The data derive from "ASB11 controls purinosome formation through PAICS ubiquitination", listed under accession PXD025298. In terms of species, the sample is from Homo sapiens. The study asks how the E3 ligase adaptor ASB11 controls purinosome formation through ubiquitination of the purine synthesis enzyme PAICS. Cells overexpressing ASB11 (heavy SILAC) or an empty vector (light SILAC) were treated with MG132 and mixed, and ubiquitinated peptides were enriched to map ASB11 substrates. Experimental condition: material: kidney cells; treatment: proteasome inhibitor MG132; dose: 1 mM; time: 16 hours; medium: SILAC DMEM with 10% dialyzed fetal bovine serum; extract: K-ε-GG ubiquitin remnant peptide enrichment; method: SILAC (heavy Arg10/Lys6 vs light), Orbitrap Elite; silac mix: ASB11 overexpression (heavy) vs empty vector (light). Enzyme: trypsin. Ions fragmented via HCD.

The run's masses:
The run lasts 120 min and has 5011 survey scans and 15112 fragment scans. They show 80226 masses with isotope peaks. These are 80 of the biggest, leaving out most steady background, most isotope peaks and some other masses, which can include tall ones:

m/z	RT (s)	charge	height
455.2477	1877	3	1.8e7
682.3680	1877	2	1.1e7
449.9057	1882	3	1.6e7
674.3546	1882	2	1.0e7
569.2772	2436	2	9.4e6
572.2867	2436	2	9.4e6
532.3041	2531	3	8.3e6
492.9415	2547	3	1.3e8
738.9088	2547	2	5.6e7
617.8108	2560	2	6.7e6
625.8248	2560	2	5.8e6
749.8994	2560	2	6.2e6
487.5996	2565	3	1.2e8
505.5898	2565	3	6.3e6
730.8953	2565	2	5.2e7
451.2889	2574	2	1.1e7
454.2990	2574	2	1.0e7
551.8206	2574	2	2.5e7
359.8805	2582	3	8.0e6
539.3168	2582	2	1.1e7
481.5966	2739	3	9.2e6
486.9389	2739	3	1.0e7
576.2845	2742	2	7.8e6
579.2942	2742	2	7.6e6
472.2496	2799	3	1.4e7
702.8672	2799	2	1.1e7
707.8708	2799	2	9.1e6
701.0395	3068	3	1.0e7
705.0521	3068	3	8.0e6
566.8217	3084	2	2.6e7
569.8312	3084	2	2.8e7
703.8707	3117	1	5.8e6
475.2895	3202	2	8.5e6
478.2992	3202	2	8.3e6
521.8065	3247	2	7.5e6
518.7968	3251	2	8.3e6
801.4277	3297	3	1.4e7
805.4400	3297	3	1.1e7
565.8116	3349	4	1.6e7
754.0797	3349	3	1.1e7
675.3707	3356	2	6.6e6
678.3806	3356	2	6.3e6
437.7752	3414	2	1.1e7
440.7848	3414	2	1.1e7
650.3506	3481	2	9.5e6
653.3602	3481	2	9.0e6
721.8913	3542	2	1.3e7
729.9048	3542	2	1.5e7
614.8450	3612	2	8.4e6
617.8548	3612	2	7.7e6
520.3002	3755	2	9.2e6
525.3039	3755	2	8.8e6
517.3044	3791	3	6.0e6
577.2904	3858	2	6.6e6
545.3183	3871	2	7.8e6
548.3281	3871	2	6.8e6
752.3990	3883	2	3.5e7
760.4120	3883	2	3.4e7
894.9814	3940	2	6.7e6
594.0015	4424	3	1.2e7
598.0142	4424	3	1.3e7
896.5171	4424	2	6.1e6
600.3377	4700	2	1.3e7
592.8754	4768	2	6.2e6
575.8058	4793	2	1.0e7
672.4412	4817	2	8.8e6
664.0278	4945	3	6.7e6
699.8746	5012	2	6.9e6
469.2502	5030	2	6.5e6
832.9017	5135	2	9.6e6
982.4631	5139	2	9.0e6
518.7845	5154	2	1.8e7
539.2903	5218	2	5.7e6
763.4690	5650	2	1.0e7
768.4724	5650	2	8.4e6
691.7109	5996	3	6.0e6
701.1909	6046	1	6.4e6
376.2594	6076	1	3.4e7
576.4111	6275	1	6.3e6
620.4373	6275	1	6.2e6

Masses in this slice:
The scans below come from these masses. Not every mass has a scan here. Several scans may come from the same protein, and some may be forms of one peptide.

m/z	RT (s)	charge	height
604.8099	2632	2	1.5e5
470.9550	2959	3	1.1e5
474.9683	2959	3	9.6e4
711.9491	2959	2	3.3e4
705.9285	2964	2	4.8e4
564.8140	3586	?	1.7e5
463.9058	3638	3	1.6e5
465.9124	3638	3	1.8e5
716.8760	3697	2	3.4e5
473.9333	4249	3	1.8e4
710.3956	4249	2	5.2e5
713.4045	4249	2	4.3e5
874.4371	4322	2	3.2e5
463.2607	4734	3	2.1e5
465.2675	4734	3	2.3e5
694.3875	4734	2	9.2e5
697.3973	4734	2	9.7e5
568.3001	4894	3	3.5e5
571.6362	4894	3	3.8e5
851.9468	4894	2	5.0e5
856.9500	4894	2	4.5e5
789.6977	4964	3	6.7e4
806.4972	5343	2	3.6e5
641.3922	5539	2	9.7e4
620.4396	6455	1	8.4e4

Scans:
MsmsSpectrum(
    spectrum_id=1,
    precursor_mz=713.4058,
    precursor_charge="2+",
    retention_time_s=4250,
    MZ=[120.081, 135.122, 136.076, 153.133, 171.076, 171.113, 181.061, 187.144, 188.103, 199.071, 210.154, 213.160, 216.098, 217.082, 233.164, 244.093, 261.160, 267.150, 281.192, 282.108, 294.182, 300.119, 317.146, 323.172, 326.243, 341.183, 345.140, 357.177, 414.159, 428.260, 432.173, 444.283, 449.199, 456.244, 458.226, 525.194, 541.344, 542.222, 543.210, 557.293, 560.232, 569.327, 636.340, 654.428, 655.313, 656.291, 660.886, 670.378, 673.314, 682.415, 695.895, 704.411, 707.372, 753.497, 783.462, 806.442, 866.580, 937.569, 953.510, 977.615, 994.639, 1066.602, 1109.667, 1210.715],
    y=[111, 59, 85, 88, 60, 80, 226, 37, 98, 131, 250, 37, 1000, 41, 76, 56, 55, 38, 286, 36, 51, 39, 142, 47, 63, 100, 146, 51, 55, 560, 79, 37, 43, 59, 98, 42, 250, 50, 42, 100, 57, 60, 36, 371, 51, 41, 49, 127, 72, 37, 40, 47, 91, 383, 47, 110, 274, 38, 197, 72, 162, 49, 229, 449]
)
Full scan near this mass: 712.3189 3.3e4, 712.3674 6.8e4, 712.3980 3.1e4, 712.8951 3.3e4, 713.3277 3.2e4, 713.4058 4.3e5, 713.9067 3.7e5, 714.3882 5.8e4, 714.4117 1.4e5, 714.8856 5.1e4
Proposed peptide: SQTDQLVLIFAGK(+6.02) (high)
Interpreted peaks:
  120.081 imm. F
  135.122 y1-18
  153.133 y1
  188.103 a2
  199.071 b2-17
  210.154 y2
  213.160 internal LV
  216.098 b2
  217.082 internal TD
  233.164 internal IF-28
  244.093 internal DQ
  261.160 internal IF
  281.192 y3
  300.119 b3-17
  317.146 b3
  326.243 internal LVL
  345.140 internal QTD
  357.177 internal DQL
  414.159 b4-18
  428.260 y4
  432.173 b4
  456.244 internal DQLV
  458.226 internal TDQL
  541.344 y5
  542.222 b5-18
  543.210 b5-17
  560.232 b5
  654.428 y6
  656.291 b6-17
  660.886 y12-18^2
  673.314 b6
  753.497 y7
  866.580 y8
  977.615 y9-17
  994.639 y9
  1109.667 y10
  1210.715 y11

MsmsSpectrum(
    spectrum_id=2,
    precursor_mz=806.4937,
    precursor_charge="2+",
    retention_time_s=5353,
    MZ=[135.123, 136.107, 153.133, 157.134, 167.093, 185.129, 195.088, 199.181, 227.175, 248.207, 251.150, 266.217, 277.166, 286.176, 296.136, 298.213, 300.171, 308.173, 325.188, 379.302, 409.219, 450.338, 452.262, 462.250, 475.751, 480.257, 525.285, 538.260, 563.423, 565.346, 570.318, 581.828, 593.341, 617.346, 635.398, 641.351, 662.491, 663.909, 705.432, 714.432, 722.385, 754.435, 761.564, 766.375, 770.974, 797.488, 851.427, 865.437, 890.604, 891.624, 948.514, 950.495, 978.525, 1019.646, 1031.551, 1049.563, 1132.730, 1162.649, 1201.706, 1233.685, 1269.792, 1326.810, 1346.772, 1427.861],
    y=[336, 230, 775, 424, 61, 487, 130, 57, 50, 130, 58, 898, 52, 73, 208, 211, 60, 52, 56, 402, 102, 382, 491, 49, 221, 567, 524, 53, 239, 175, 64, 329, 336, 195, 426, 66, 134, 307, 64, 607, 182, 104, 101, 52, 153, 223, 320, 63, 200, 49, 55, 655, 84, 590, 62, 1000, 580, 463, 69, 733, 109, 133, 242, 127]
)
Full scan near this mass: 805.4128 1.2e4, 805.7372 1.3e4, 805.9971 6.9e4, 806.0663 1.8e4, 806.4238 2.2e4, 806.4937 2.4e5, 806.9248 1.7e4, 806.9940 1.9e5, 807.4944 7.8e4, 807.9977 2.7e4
Proposed peptide: ALTGHLEEVVLALLK(+6.02) (high)
Interpreted peaks:
  135.123 y1-18
  136.107 y1-17
  153.133 y1
  157.134 a2
  167.093 internal GH-28
  185.129 b2
  195.088 internal GH
  199.181 internal LL-28
  227.175 internal LL
  248.207 y2-18
  251.150 internal HL
  266.217 y2
  286.176 b3
  296.136 internal TGH
  298.213 internal LAL
  308.173 internal GHL
  325.188 b4-18
  379.302 y3
  409.219 internal LTGH
  450.338 y4
  452.262 a5
  462.250 b5-18
  475.751 b9^2
  480.257 b5
  525.285 b10^2
  563.423 y5
  565.346 a6
  581.828 b11^2
  593.341 b6
  617.346 b12^2
  635.398 y11^2
  662.491 y6
  663.909 y12^2
  705.432 y13-18^2
  714.432 y13^2
  722.385 b7
  761.564 y7
  770.974 y14^2
  797.488 p-18^2
  851.427 b8
  890.604 y8
  950.495 b9
  1019.646 y9
  1031.551 b10-18
  1049.563 b10
  1132.730 y10
  1162.649 b11
  1233.685 b12
  1269.792 y11
  1326.810 y12
  1346.772 b13
  1427.861 y13

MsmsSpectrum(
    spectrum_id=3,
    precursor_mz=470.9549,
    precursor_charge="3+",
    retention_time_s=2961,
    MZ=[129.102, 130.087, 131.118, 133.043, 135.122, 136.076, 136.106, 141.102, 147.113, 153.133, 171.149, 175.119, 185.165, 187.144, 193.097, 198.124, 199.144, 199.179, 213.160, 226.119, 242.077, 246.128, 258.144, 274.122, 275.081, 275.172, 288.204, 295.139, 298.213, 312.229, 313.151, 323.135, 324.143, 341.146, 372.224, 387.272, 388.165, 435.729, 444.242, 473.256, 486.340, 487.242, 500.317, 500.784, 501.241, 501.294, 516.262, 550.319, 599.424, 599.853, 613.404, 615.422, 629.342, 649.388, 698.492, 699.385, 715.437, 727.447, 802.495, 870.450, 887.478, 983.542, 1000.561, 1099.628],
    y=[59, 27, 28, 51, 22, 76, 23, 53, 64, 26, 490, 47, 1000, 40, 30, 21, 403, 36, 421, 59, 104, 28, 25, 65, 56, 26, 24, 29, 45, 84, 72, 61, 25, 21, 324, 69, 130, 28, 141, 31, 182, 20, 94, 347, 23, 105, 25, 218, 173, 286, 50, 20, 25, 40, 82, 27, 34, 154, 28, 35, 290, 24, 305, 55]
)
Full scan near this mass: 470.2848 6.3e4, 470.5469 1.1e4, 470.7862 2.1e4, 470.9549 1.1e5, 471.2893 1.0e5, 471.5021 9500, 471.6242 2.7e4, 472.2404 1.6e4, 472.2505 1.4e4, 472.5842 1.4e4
Proposed peptide: LVVVLC(+57.02)NLKPQK (high)
Interpreted peaks:
  129.102 y1-18
  130.087 y1-17
  133.043 imm. C(cam)
  147.113 y1
  171.149 internal VV-28
  185.165 a2
  198.124 internal PQ-28
  199.144 internal VV
  213.160 b2
  226.119 internal PQ
  246.128 internal LC(+57.02)-28
  258.144 y2-17
  274.122 internal LC(+57.02)
  275.081 internal C(+57.02)N
  275.172 y2
  298.213 internal VVV
  312.229 b3
  372.224 y3
  388.165 internal LC(+57.02)N
  435.729 y7-17^2
  444.242 y7^2
  500.317 y4
  500.784 y8^2
  501.241 internal LC(+57.02)NL
  501.294 y8^2 iso1
  516.262 internal C(+57.02)NLK
  550.319 y9^2
  599.853 y10^2
  613.404 y5
  649.388 y11^2
  727.447 y6
  870.450 y7-17
  887.478 y7
  983.542 y8-17
  1000.561 y8
  1099.628 y9

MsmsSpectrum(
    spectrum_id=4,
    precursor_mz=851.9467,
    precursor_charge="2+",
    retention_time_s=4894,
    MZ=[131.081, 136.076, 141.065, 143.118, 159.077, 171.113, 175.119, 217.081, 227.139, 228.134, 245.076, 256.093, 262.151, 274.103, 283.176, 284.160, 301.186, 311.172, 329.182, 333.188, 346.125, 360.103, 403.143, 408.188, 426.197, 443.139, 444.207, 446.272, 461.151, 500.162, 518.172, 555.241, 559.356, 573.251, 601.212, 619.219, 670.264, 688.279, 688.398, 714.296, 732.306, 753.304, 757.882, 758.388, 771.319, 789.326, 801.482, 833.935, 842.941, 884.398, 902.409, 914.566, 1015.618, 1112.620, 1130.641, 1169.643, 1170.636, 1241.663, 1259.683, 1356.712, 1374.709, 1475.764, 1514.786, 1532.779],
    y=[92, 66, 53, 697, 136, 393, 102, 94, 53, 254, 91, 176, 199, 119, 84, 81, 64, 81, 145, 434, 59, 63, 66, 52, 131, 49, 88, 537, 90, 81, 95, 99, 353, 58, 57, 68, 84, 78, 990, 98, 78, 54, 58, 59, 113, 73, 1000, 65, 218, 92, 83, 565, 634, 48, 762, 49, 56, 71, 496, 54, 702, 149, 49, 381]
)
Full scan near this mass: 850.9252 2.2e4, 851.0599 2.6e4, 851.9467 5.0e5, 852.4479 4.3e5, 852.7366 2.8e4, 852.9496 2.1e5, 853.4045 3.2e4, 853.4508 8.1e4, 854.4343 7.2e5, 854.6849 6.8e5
Proposed peptide: GLGTDEDTLIEILASR (high)
Interpreted peaks:
  131.081 internal GT-28
  141.065 internal GT-18
  143.118 a2
  159.077 internal GT
  171.113 b2
  175.119 y1
  217.081 internal TD
  228.134 b3
  245.076 internal DE
  256.093 internal GTD-18
  262.151 y2
  274.103 internal GTD
  301.186 a4
  311.172 b4-18
  329.182 b4
  333.188 y3
  346.125 internal TDE
  360.103 internal DED
  403.143 internal GTDE
  426.197 b5-18
  444.207 b5
  446.272 y4
  461.151 internal TDED
  555.241 b6-18
  559.356 y5
  573.251 b6
  670.264 b7-18
  688.279 b7
  688.398 y6
  757.882 y14-18^2
  758.388 y14-18^2 iso1
  771.319 b8-18
  789.326 b8
  801.482 y7
  842.941 p-18^2
  884.398 b9-18
  902.409 b9
  914.566 y8
  1015.618 y9
  1112.620 y10-18
  1130.641 y10
  1241.663 y11-18
  1259.683 y11
  1374.709 y12
  1475.764 y13
  1532.779 y14

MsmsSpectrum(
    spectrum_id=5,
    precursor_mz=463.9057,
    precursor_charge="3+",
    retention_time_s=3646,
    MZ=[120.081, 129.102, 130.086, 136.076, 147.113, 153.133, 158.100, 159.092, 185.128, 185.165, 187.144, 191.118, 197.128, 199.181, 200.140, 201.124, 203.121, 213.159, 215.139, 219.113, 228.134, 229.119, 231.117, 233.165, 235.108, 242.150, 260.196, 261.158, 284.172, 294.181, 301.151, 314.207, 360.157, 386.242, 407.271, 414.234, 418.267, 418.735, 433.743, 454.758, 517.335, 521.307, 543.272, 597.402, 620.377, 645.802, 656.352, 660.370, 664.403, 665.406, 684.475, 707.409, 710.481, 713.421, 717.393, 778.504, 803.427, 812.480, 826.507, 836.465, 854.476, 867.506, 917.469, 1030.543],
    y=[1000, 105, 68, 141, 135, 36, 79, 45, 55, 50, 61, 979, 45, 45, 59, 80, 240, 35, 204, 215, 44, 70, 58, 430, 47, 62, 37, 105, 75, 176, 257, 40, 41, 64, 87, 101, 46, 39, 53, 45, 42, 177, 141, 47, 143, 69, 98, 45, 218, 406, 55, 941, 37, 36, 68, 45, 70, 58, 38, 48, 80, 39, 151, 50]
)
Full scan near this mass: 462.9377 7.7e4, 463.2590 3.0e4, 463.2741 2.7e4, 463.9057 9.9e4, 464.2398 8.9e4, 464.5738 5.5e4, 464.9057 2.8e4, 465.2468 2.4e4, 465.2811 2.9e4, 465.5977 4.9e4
Proposed peptide: MVEINFLC(+57.02)VHK (high)
Interpreted peaks:
  120.081 imm. F
  129.102 y1-18
  130.086 y1-17
  147.113 y1
  203.121 a2
  231.117 b2
  284.172 y2
  360.157 b3
  543.272 y4
  656.352 y5
  803.427 y6
  917.469 y7
  1030.543 y8

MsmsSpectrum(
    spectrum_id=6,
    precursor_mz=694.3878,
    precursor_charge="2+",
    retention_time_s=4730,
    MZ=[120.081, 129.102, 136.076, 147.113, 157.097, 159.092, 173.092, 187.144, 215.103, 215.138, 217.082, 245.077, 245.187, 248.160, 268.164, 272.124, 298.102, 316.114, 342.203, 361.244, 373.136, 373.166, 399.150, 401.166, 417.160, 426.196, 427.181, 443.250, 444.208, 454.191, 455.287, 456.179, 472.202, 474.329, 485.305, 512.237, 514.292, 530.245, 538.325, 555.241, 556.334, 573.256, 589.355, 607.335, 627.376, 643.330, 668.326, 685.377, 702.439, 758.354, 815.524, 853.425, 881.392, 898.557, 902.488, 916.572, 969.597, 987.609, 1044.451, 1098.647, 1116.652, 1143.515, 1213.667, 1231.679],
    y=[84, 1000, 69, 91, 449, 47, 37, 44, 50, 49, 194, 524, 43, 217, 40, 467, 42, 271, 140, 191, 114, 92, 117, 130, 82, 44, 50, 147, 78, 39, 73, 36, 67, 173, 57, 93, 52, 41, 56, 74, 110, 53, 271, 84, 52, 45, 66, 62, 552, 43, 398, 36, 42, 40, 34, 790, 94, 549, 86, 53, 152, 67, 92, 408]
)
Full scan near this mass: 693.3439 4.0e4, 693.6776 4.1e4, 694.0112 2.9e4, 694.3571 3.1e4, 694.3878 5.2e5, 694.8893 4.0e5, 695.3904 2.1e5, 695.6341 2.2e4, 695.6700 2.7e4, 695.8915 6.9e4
Proposed peptide: GVDEATIIDILTK (high)
Interpreted peaks:
  129.102 a2
  147.113 y1
  157.097 b2
  173.092 internal AT
  187.144 internal TI-28
  215.103 internal VD
  215.138 internal TI
  217.082 internal DE-28
  245.077 internal DE
  248.160 y2
  272.124 b3
  298.102 internal DEA-18
  316.114 internal DEA
  342.203 internal IID
  361.244 y3
  373.166 a4
  401.166 b4
  417.160 internal DEAT
  443.250 internal TIID
  444.208 a5
  454.191 b5-18
  455.287 internal IIDI
  472.202 b5
  474.329 y4
  485.305 y9-18^2
  555.241 b6-18
  573.256 b6
  589.355 y5
  607.335 y11-18^2
  668.326 b7-18
  685.377 p-18^2
  702.439 y6
  815.524 y7
  898.557 y8-18
  916.572 y8
  969.597 y9-18
  987.609 y9
  1098.647 y10-18
  1116.652 y10
  1213.667 y11-18
  1231.679 y11

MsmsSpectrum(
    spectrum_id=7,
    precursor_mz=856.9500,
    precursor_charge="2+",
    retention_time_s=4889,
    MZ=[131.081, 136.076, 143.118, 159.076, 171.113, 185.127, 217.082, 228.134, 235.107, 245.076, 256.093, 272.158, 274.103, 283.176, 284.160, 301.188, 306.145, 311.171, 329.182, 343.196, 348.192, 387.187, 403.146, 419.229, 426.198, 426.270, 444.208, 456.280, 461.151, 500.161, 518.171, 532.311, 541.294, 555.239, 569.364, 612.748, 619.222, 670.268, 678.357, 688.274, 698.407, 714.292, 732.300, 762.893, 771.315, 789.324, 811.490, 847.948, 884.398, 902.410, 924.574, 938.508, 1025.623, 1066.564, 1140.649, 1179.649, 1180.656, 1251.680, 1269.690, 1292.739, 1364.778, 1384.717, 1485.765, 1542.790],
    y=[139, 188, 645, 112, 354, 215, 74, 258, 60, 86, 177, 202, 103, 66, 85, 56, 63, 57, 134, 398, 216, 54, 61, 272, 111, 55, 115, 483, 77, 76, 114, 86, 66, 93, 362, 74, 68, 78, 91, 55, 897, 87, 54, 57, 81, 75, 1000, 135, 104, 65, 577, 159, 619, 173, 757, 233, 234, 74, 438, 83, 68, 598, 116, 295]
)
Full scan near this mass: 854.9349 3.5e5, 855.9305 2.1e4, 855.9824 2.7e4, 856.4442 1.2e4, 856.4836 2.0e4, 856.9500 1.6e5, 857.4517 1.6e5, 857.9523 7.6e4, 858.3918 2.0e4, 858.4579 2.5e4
Relative to scan 4, the neutral mass is about 10.01 Da heavier. Shared peaks include scan 4's b2, b3, b4, b5, b7, b8 and b9. Shifted by that mass: that scan's y1 to 185.127, y2 to 272.158, y3 to 343.196, y4 to 456.280, y5 to 569.364.
Proposed peptide: GLGTDEDTLIEILASR(+10.01) (high)
Interpreted peaks:
  131.081 internal GT-28
  143.118 a2
  159.076 internal GT
  171.113 b2
  185.127 y1
  217.082 internal TD
  228.134 b3
  245.076 internal DE
  256.093 internal GTD-18
  272.158 y2
  274.103 internal GTD
  301.188 a4
  311.171 b4-18
  329.182 b4
  343.196 y3
  387.187 internal LGTD
  403.146 internal GTDE
  426.198 b5-18
  444.208 b5
  456.280 y4
  461.151 internal TDED
  555.239 b6-18
  569.364 y5
  670.268 b7-18
  688.274 b7
  698.407 y6
  762.893 y14-18^2
  771.315 b8-18
  789.324 b8
  811.490 y7
  847.948 p-18^2
  884.398 b9-18
  902.410 b9
  924.574 y8
  1025.623 y9
  1140.649 y10
  1251.680 y11-18
  1269.690 y11
  1384.717 y12
  1485.765 y13
  1542.790 y14

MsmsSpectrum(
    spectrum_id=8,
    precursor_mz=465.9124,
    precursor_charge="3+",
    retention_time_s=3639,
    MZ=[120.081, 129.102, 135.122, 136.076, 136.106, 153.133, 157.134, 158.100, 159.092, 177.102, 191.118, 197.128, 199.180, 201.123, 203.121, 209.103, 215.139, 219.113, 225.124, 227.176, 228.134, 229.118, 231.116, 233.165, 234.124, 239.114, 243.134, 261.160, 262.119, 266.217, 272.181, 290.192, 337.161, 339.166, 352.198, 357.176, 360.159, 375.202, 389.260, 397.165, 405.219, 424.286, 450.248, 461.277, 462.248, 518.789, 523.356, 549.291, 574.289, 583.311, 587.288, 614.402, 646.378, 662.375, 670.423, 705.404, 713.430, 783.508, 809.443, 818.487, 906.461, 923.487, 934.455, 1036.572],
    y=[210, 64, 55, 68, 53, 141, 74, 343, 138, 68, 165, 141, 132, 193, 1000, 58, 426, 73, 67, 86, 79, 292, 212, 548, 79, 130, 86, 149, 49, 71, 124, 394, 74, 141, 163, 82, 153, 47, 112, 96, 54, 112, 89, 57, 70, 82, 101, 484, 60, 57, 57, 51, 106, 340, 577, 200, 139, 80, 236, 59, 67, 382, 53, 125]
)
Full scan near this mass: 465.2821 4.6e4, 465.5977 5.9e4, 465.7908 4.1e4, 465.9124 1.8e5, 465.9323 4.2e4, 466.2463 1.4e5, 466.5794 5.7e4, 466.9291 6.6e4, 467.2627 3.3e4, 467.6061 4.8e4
Relative to scan 5, this peptide measures about 6.02 Da heavier. Shared peaks include scan 5's b2 and b3. Shifted by that mass: scan 5's y1 to 153.133, y2 to 290.192, y4 to 549.291, y5 to 662.375, y6 to 809.443.
Proposed peptide: MVEINFLC(+57.02)VHK(+6.02) (high)
Interpreted peaks:
  120.081 imm. F
  135.122 y1-18
  136.106 y1-17
  153.133 y1
  201.123 internal VE-28
  203.121 a2
  215.139 internal EI-28
  225.124 internal EI-18
  228.134 internal IN
  229.118 internal VE
  231.116 b2
  233.165 internal FL-28
  234.124 internal NF-28
  243.134 internal EI
  261.160 internal FL
  262.119 internal NF
  272.181 y2-18
  290.192 y2
  339.166 internal EIN-18
  357.176 internal EIN
  360.159 b3
  375.202 internal INF
  389.260 y3
  397.165 internal C(+57.02)VH
  462.248 y7^2
  518.789 y8^2
  549.291 y4
  583.311 y9^2
  587.288 b5
  662.375 y5
  809.443 y6
  906.461 y7-17
  923.487 y7
  1036.572 y8

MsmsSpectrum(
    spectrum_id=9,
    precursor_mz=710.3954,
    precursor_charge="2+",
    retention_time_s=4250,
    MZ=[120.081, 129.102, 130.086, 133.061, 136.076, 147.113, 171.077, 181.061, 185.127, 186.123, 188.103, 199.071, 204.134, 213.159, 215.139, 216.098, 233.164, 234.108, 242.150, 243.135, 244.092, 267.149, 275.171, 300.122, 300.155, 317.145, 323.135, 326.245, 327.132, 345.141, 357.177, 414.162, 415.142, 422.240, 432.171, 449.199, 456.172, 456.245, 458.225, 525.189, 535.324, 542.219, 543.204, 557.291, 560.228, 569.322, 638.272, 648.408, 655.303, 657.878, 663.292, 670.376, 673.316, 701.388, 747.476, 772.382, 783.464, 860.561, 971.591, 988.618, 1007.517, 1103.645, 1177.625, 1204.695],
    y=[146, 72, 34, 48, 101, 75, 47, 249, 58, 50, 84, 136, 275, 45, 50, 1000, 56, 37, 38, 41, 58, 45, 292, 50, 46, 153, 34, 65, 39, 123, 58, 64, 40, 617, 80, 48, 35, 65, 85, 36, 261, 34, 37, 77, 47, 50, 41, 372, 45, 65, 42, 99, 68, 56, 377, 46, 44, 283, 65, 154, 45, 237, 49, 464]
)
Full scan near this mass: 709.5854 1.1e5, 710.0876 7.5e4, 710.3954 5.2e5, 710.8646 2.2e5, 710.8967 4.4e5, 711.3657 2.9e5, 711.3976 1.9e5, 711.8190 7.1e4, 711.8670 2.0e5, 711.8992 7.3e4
Against scan 1, this peptide measures about 6.02 Da lighter. Recurring here: that scan's b2, b3, b4, b5 and b6. Shifted by that mass: scan 1's y1 to 147.113, y2 to 204.134, y3 to 275.171, y4 to 422.240, y5 to 535.324.
Proposed peptide: SQTDQLVLIFAGK (high)
Interpreted peaks:
  120.081 imm. F
  129.102 y1-18
  130.086 y1-17
  147.113 y1
  186.123 y2-18
  188.103 a2
  199.071 b2-17
  204.134 y2
  213.159 internal LV
  216.098 b2
  242.150 internal QL
  244.092 internal DQ
  275.171 y3
  300.122 b3-17
  317.145 b3
  326.245 internal LVL
  327.132 internal QTD-18
  345.141 internal QTD
  357.177 internal DQL
  414.162 b4-18
  415.142 b4-17
  422.240 y4
  432.171 b4
  456.245 internal DQLV
  458.225 internal TDQL
  535.324 y5
  542.219 b5-18
  543.204 b5-17
  560.228 b5
  648.408 y6
  655.303 b6-18
  657.878 y12-18^2
  673.316 b6
  701.388 p-18^2
  747.476 y7
  772.382 b7
  860.561 y8
  971.591 y9-17
  988.618 y9
  1103.645 y10
  1204.695 y11

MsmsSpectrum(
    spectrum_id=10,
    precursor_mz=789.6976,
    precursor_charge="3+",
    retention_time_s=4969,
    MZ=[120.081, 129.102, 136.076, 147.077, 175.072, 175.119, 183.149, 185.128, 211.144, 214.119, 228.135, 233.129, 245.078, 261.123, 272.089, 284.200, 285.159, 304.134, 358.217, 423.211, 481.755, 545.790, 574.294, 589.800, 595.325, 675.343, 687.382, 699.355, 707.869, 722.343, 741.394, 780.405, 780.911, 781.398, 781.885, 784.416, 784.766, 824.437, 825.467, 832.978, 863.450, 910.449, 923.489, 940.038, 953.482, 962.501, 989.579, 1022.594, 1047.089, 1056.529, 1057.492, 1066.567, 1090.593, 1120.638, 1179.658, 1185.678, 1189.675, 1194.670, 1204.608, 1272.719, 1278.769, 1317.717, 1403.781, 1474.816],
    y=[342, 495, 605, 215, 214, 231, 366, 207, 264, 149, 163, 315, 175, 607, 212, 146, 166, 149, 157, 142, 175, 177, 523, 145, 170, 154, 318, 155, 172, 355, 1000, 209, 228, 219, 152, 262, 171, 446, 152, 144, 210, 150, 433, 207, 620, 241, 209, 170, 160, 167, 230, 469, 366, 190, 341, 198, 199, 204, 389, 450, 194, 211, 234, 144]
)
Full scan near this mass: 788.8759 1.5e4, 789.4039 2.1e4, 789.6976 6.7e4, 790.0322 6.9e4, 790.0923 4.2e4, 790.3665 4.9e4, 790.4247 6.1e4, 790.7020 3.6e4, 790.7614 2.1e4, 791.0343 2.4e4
Proposed peptide: no confident match

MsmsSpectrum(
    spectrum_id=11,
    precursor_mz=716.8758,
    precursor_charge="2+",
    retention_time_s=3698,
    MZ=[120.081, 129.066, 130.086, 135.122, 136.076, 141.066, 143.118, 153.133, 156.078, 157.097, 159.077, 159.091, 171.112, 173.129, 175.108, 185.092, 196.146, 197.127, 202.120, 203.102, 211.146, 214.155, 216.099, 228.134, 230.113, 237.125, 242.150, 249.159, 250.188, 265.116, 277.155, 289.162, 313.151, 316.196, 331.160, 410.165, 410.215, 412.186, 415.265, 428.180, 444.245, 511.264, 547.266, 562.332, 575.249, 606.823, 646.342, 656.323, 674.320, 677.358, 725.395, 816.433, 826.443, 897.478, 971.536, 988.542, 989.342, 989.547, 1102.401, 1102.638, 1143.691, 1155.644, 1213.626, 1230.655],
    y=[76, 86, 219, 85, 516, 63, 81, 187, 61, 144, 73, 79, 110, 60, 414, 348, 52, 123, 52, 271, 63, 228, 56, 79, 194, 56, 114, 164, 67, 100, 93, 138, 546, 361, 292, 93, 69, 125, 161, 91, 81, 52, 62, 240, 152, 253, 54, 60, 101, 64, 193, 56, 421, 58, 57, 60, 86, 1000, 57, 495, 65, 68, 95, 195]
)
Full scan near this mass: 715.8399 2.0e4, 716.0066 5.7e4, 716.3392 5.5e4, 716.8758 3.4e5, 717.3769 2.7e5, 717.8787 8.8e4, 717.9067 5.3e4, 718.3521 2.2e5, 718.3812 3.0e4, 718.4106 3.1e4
Proposed peptide: TTQIYTYFVYK(+6.02) (high)
Interpreted peaks:
  120.081 imm. F
  135.122 y1-18
  136.076 imm. Y
  153.133 y1
  175.108 a2
  185.092 b2-18
  202.120 internal TQ-28
  203.102 b2
  214.155 internal QI-28
  230.113 internal TQ
  237.125 internal YT-28
  242.150 internal QI
  249.159 internal IY-28
  265.116 internal YT
  277.155 internal IY
  313.151 b3-18
  316.196 y2
  331.160 b3
  410.165 internal YTY-18
  412.186 internal TYF
  415.265 y3
  428.180 internal YTY
  444.245 b4
  562.332 y4
  575.249 internal YTYF
  606.823 y9-18^2
  725.395 y5
  826.443 y6
  1213.626 y9-17
  1230.655 y9

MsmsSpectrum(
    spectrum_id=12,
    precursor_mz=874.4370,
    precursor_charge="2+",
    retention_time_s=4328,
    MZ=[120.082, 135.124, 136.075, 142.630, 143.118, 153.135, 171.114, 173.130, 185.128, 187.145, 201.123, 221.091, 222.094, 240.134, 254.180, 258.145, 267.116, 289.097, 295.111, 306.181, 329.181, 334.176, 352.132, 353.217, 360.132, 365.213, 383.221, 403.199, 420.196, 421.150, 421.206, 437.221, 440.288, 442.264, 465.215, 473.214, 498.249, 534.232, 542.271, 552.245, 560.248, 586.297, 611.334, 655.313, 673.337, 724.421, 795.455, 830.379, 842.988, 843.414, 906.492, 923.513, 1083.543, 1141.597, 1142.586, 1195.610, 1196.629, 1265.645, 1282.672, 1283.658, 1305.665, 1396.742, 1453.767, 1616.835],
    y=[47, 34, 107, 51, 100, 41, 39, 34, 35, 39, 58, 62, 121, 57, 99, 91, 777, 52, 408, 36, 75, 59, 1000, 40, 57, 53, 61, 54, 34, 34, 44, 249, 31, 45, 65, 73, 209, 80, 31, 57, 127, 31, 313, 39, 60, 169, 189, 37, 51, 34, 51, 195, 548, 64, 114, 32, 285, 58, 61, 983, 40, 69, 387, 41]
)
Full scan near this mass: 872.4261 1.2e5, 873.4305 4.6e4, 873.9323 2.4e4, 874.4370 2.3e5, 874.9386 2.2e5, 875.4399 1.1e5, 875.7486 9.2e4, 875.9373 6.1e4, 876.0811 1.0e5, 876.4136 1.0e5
Proposed peptide: MYGISLC(+57.02)QAILDETK(+6.02) (high)
Interpreted peaks:
  135.124 y1-18
  136.075 imm. Y
  143.118 internal GI-28
  153.135 y1
  171.114 internal GI
  173.130 internal IS-28
  185.128 internal AI
  201.123 internal IS
  221.091 internal YG
  240.134 internal GIS-18
  254.180 y2
  258.145 internal GIS
  267.116 a2
  289.097 internal C(+57.02)Q
  295.111 b2
  334.176 internal YGI
  352.132 b3
  360.132 internal C(+57.02)QA
  365.213 y3-18
  383.221 y3
  421.206 internal YGIS
  437.221 a4
  465.215 b4
  473.214 internal LC(+57.02)QA
  498.249 y4
  534.232 b5-18
  542.271 y9^2
  552.245 b5
  611.334 y5
  724.421 y6
  795.455 y7
  906.492 y8-17
  923.513 y8
  1083.543 y9
  1196.629 y10
  1265.645 y11-18
  1283.658 y11
  1396.742 y12
  1453.767 y13
  1616.835 y14

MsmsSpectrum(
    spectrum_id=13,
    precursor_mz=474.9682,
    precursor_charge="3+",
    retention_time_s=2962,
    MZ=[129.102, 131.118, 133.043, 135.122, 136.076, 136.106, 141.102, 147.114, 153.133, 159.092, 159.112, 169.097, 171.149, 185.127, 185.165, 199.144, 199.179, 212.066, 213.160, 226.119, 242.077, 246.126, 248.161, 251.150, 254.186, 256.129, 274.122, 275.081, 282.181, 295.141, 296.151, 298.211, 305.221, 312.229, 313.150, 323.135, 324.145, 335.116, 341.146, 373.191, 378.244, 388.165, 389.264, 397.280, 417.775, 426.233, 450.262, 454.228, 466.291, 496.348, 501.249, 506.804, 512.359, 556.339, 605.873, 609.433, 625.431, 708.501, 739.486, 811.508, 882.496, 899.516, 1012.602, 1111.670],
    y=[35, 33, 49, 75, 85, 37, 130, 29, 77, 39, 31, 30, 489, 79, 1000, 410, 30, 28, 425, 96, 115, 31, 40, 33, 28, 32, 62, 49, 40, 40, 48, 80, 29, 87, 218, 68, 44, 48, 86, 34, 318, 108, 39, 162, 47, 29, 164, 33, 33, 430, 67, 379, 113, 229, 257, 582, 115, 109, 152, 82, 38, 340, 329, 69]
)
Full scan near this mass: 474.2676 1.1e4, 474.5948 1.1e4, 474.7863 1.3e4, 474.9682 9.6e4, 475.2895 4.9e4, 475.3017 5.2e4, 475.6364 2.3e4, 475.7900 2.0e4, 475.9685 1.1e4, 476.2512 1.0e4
Compared with scan 3, the neutral mass is about 12.04 Da heavier. The peaks in common include that scan's b2 and b3. Shifted by that mass, divided by the ion's charge: scan 3's y4 to 512.359, y6 to 739.486, y7 to 899.516, y7^2 to 450.262, y8 to 1012.602.
Proposed peptide: LVVVLC(+57.02)NLK(+6.02)PQK(+6.02) (high)
Interpreted peaks:
  133.043 imm. C(cam)
  135.122 y1-18
  136.106 y1-17
  153.133 y1
  171.149 internal VV-28
  185.165 a2
  199.144 internal VV
  213.160 b2
  226.119 internal PQ
  246.126 internal LC(+57.02)-28
  274.122 internal LC(+57.02)
  275.081 internal C(+57.02)N
  298.211 internal VVV
  312.229 b3
  373.191 internal VLC(+57.02)
  378.244 y3
  388.165 internal LC(+57.02)N
  450.262 y7^2
  501.249 internal LC(+57.02)NL
  506.804 y8^2
  512.359 y4
  556.339 y9^2
  605.873 y10^2
  739.486 y6
  882.496 y7-17
  899.516 y7
  1012.602 y8
  1111.670 y9

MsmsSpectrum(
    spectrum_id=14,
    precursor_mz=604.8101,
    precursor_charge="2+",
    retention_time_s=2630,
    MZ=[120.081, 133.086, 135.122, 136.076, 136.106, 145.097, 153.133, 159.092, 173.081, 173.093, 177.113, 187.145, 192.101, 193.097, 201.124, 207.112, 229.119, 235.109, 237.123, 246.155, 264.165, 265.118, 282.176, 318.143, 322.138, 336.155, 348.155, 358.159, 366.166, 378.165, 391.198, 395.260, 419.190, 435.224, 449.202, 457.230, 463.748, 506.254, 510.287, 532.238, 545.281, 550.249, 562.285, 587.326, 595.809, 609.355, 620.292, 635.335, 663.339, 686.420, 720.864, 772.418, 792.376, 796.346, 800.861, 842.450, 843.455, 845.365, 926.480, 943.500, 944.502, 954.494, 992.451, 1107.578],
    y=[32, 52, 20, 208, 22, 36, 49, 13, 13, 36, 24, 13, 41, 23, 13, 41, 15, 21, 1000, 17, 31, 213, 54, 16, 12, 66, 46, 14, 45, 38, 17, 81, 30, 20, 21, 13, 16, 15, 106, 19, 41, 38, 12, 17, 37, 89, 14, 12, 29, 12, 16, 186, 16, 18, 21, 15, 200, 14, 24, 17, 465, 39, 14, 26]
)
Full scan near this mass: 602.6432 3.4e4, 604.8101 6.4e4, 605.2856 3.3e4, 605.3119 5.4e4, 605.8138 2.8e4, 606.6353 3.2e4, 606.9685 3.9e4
Proposed peptide: TYTAYVDLEK(+6.02) (high)
Interpreted peaks:
  135.122 y1-18
  136.076 imm. Y
  136.106 y1-17
  145.097 internal TA-28
  153.133 y1
  173.093 internal TA
  201.124 internal DL-28
  207.112 internal AY-28
  229.119 internal DL
  235.109 internal AY
  237.123 a2
  264.165 y2-18
  265.118 b2
  282.176 y2
  318.143 internal YTA-18
  336.155 internal YTA
  348.155 b3-18
  358.159 internal DLE
  366.166 b3
  378.165 internal YVD
  395.260 y3
  419.190 b4-18
  435.224 internal TAYV
  449.202 internal AYVD
  457.230 internal VDLE
  463.748 y8-18^2
  510.287 y4
  545.281 y9-18^2
  595.809 p-18^2
  609.355 y5
  772.418 y6
  796.346 b7-18
  843.455 y7
  944.502 y8

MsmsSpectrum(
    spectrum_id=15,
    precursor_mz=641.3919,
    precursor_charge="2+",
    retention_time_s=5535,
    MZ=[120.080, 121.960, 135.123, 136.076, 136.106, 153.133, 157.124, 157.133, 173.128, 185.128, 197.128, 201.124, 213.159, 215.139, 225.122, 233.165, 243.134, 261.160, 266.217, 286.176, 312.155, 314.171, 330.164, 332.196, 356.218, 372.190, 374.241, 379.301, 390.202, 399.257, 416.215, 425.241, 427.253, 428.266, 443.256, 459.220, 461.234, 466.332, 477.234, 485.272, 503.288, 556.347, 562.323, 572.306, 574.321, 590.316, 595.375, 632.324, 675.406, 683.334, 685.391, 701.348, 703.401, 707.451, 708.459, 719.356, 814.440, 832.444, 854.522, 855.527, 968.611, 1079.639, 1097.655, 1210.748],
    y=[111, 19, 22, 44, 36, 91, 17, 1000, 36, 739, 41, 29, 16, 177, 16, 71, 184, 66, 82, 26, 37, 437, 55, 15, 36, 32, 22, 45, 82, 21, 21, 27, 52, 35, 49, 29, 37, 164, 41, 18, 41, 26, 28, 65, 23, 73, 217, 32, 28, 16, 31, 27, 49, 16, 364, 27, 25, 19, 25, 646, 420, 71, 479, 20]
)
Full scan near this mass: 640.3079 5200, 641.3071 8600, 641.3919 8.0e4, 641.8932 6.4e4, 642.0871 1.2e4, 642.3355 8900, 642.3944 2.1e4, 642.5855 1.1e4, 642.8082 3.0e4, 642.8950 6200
Proposed peptide: ALELFLESLLK(+6.02) (high)
Interpreted peaks:
  120.080 imm. F
  135.123 y1-18
  136.106 y1-17
  153.133 y1
  157.133 a2
  173.128 internal SL-28
  185.128 b2
  201.124 internal SL
  215.139 internal LE-28
  225.122 internal LE-18
  233.165 internal LF-28
  243.134 internal LE
  261.160 internal LF
  266.217 y2
  286.176 a3
  312.155 internal LES-18
  314.171 b3
  330.164 internal LES
  356.218 internal LEL
  372.190 internal ELF-18
  374.241 internal LFL
  379.301 y3
  390.202 internal ELF
  399.257 a4
  427.253 b4
  428.266 y7^2
  443.256 internal LESL
  466.332 y4
  477.234 internal FLES
  503.288 internal LELF
  574.321 b5
  595.375 y5
  708.459 y6
  855.527 y7
  968.611 y8
  1079.639 y9-18
  1097.655 y9
  1210.748 y10

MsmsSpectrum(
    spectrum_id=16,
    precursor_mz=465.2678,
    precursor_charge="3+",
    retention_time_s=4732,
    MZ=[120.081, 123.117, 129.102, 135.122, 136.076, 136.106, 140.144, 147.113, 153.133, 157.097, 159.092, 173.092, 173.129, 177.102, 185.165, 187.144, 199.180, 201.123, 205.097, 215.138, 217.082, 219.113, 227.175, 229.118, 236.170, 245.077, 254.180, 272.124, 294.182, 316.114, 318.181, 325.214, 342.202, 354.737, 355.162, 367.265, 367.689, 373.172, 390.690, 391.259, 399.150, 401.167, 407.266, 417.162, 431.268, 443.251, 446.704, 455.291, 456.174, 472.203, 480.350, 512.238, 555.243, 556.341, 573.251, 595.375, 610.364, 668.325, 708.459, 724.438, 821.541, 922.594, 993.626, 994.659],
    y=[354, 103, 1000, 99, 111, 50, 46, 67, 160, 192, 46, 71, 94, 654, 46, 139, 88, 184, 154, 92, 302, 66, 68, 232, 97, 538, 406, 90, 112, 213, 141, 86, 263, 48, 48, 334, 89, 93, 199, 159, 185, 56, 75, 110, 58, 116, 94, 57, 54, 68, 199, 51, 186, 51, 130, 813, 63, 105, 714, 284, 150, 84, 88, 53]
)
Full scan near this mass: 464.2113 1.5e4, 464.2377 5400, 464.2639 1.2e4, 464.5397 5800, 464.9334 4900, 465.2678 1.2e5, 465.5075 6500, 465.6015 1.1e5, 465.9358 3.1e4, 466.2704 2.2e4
Compared with scan 6, this peptide measures about 6.02 Da heavier. The peaks in common include scan 6's b2, b3, b4, b5 and b6. Moved by the same mass: scan 6's y1 to 153.133, y2 to 254.180, y3 to 367.265, y4 to 480.350, y5 to 595.375.
Proposed peptide: GVDEATIIDILTK(+6.02) (high)
Interpreted peaks:
  129.102 a2
  135.122 y1-18
  136.106 y1-17
  153.133 y1
  157.097 b2
  173.092 internal AT
  187.144 internal TI-28
  199.180 internal II-28
  201.123 internal ID-28
  215.138 internal TI
  217.082 internal DE-28
  227.175 internal II
  229.118 internal ID
  236.170 y2-18
  245.077 internal DE
  254.180 y2
  272.124 b3
  316.114 internal DEA
  342.202 internal IID
  354.737 y6^2
  367.265 y3
  373.172 a4
  401.167 b4
  417.162 internal DEAT
  443.251 internal TIID
  455.291 internal IIDI
  472.203 b5
  480.350 y4
  555.243 b6-18
  573.251 b6
  595.375 y5
  668.325 b7-18
  708.459 y6
  821.541 y7
  922.594 y8
  993.626 y9

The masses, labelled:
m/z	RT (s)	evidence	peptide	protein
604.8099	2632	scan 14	TYTAYVDLEK(+6.02)	YARS1
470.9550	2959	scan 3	LVVVLC(+57.02)NLKPQK	YARS1
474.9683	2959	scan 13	LVVVLC(+57.02)NLK(+6.02)PQK(+6.02)	YARS1
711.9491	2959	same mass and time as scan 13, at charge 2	LVVVLC(+57.02)NLK(+6.02)PQK(+6.02)	YARS1
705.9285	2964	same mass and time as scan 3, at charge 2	LVVVLC(+57.02)NLKPQK	YARS1
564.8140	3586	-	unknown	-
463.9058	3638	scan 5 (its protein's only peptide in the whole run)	MVEINFLC(+57.02)VHK	NMT1 (or a close relative) (rests on one peptide)
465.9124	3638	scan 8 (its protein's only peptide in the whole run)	MVEINFLC(+57.02)VHK(+6.02)	NMT1 (or a close relative) (rests on one peptide)
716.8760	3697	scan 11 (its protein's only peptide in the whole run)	TTQIYTYFVYK(+6.02)	SEC63 (rests on one peptide)
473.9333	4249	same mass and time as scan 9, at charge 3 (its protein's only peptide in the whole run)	SQTDQLVLIFAGK	UBQLN2 (rests on one peptide)
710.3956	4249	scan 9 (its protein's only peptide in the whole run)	SQTDQLVLIFAGK	UBQLN2 (rests on one peptide)
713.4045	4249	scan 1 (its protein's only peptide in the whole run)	SQTDQLVLIFAGK(+6.02)	UBQLN2 (rests on one peptide)
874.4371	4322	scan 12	MYGISLC(+57.02)QAILDETK(+6.02)	ANXA1
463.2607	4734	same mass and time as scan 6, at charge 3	GVDEATIIDILTK	ANXA1
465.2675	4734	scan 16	GVDEATIIDILTK(+6.02)	ANXA1
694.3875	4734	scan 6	GVDEATIIDILTK	ANXA1
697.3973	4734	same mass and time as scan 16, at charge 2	GVDEATIIDILTK(+6.02)	ANXA1
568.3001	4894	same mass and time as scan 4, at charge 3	GLGTDEDTLIEILASR	ANXA1
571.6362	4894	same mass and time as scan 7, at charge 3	GLGTDEDTLIEILASR(+10.01)	ANXA1
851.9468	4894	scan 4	GLGTDEDTLIEILASR	ANXA1
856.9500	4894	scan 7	GLGTDEDTLIEILASR(+10.01)	ANXA1
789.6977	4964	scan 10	unknown	-
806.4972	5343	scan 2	ALTGHLEEVVLALLK(+6.02)	ANXA1
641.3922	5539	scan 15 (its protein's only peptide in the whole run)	ALELFLESLLK(+6.02)	DRAP1 (rests on one peptide)
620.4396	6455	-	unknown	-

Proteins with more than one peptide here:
- Scans 2, 4, 6, 7, 12 and 16: 4 peptides of Annexin A1 (ANXA1, P04083). These scans cover residues 59-71, 99-113, 129-144 and 318-332 of its 346 residues.
- Scans 3, 13 and 14: 2 peptides of Tyrosine--tRNA ligase, cytoplasmic (YARS1, P54577). These scans cover residues 288-297 and 419-430 of its 528 residues.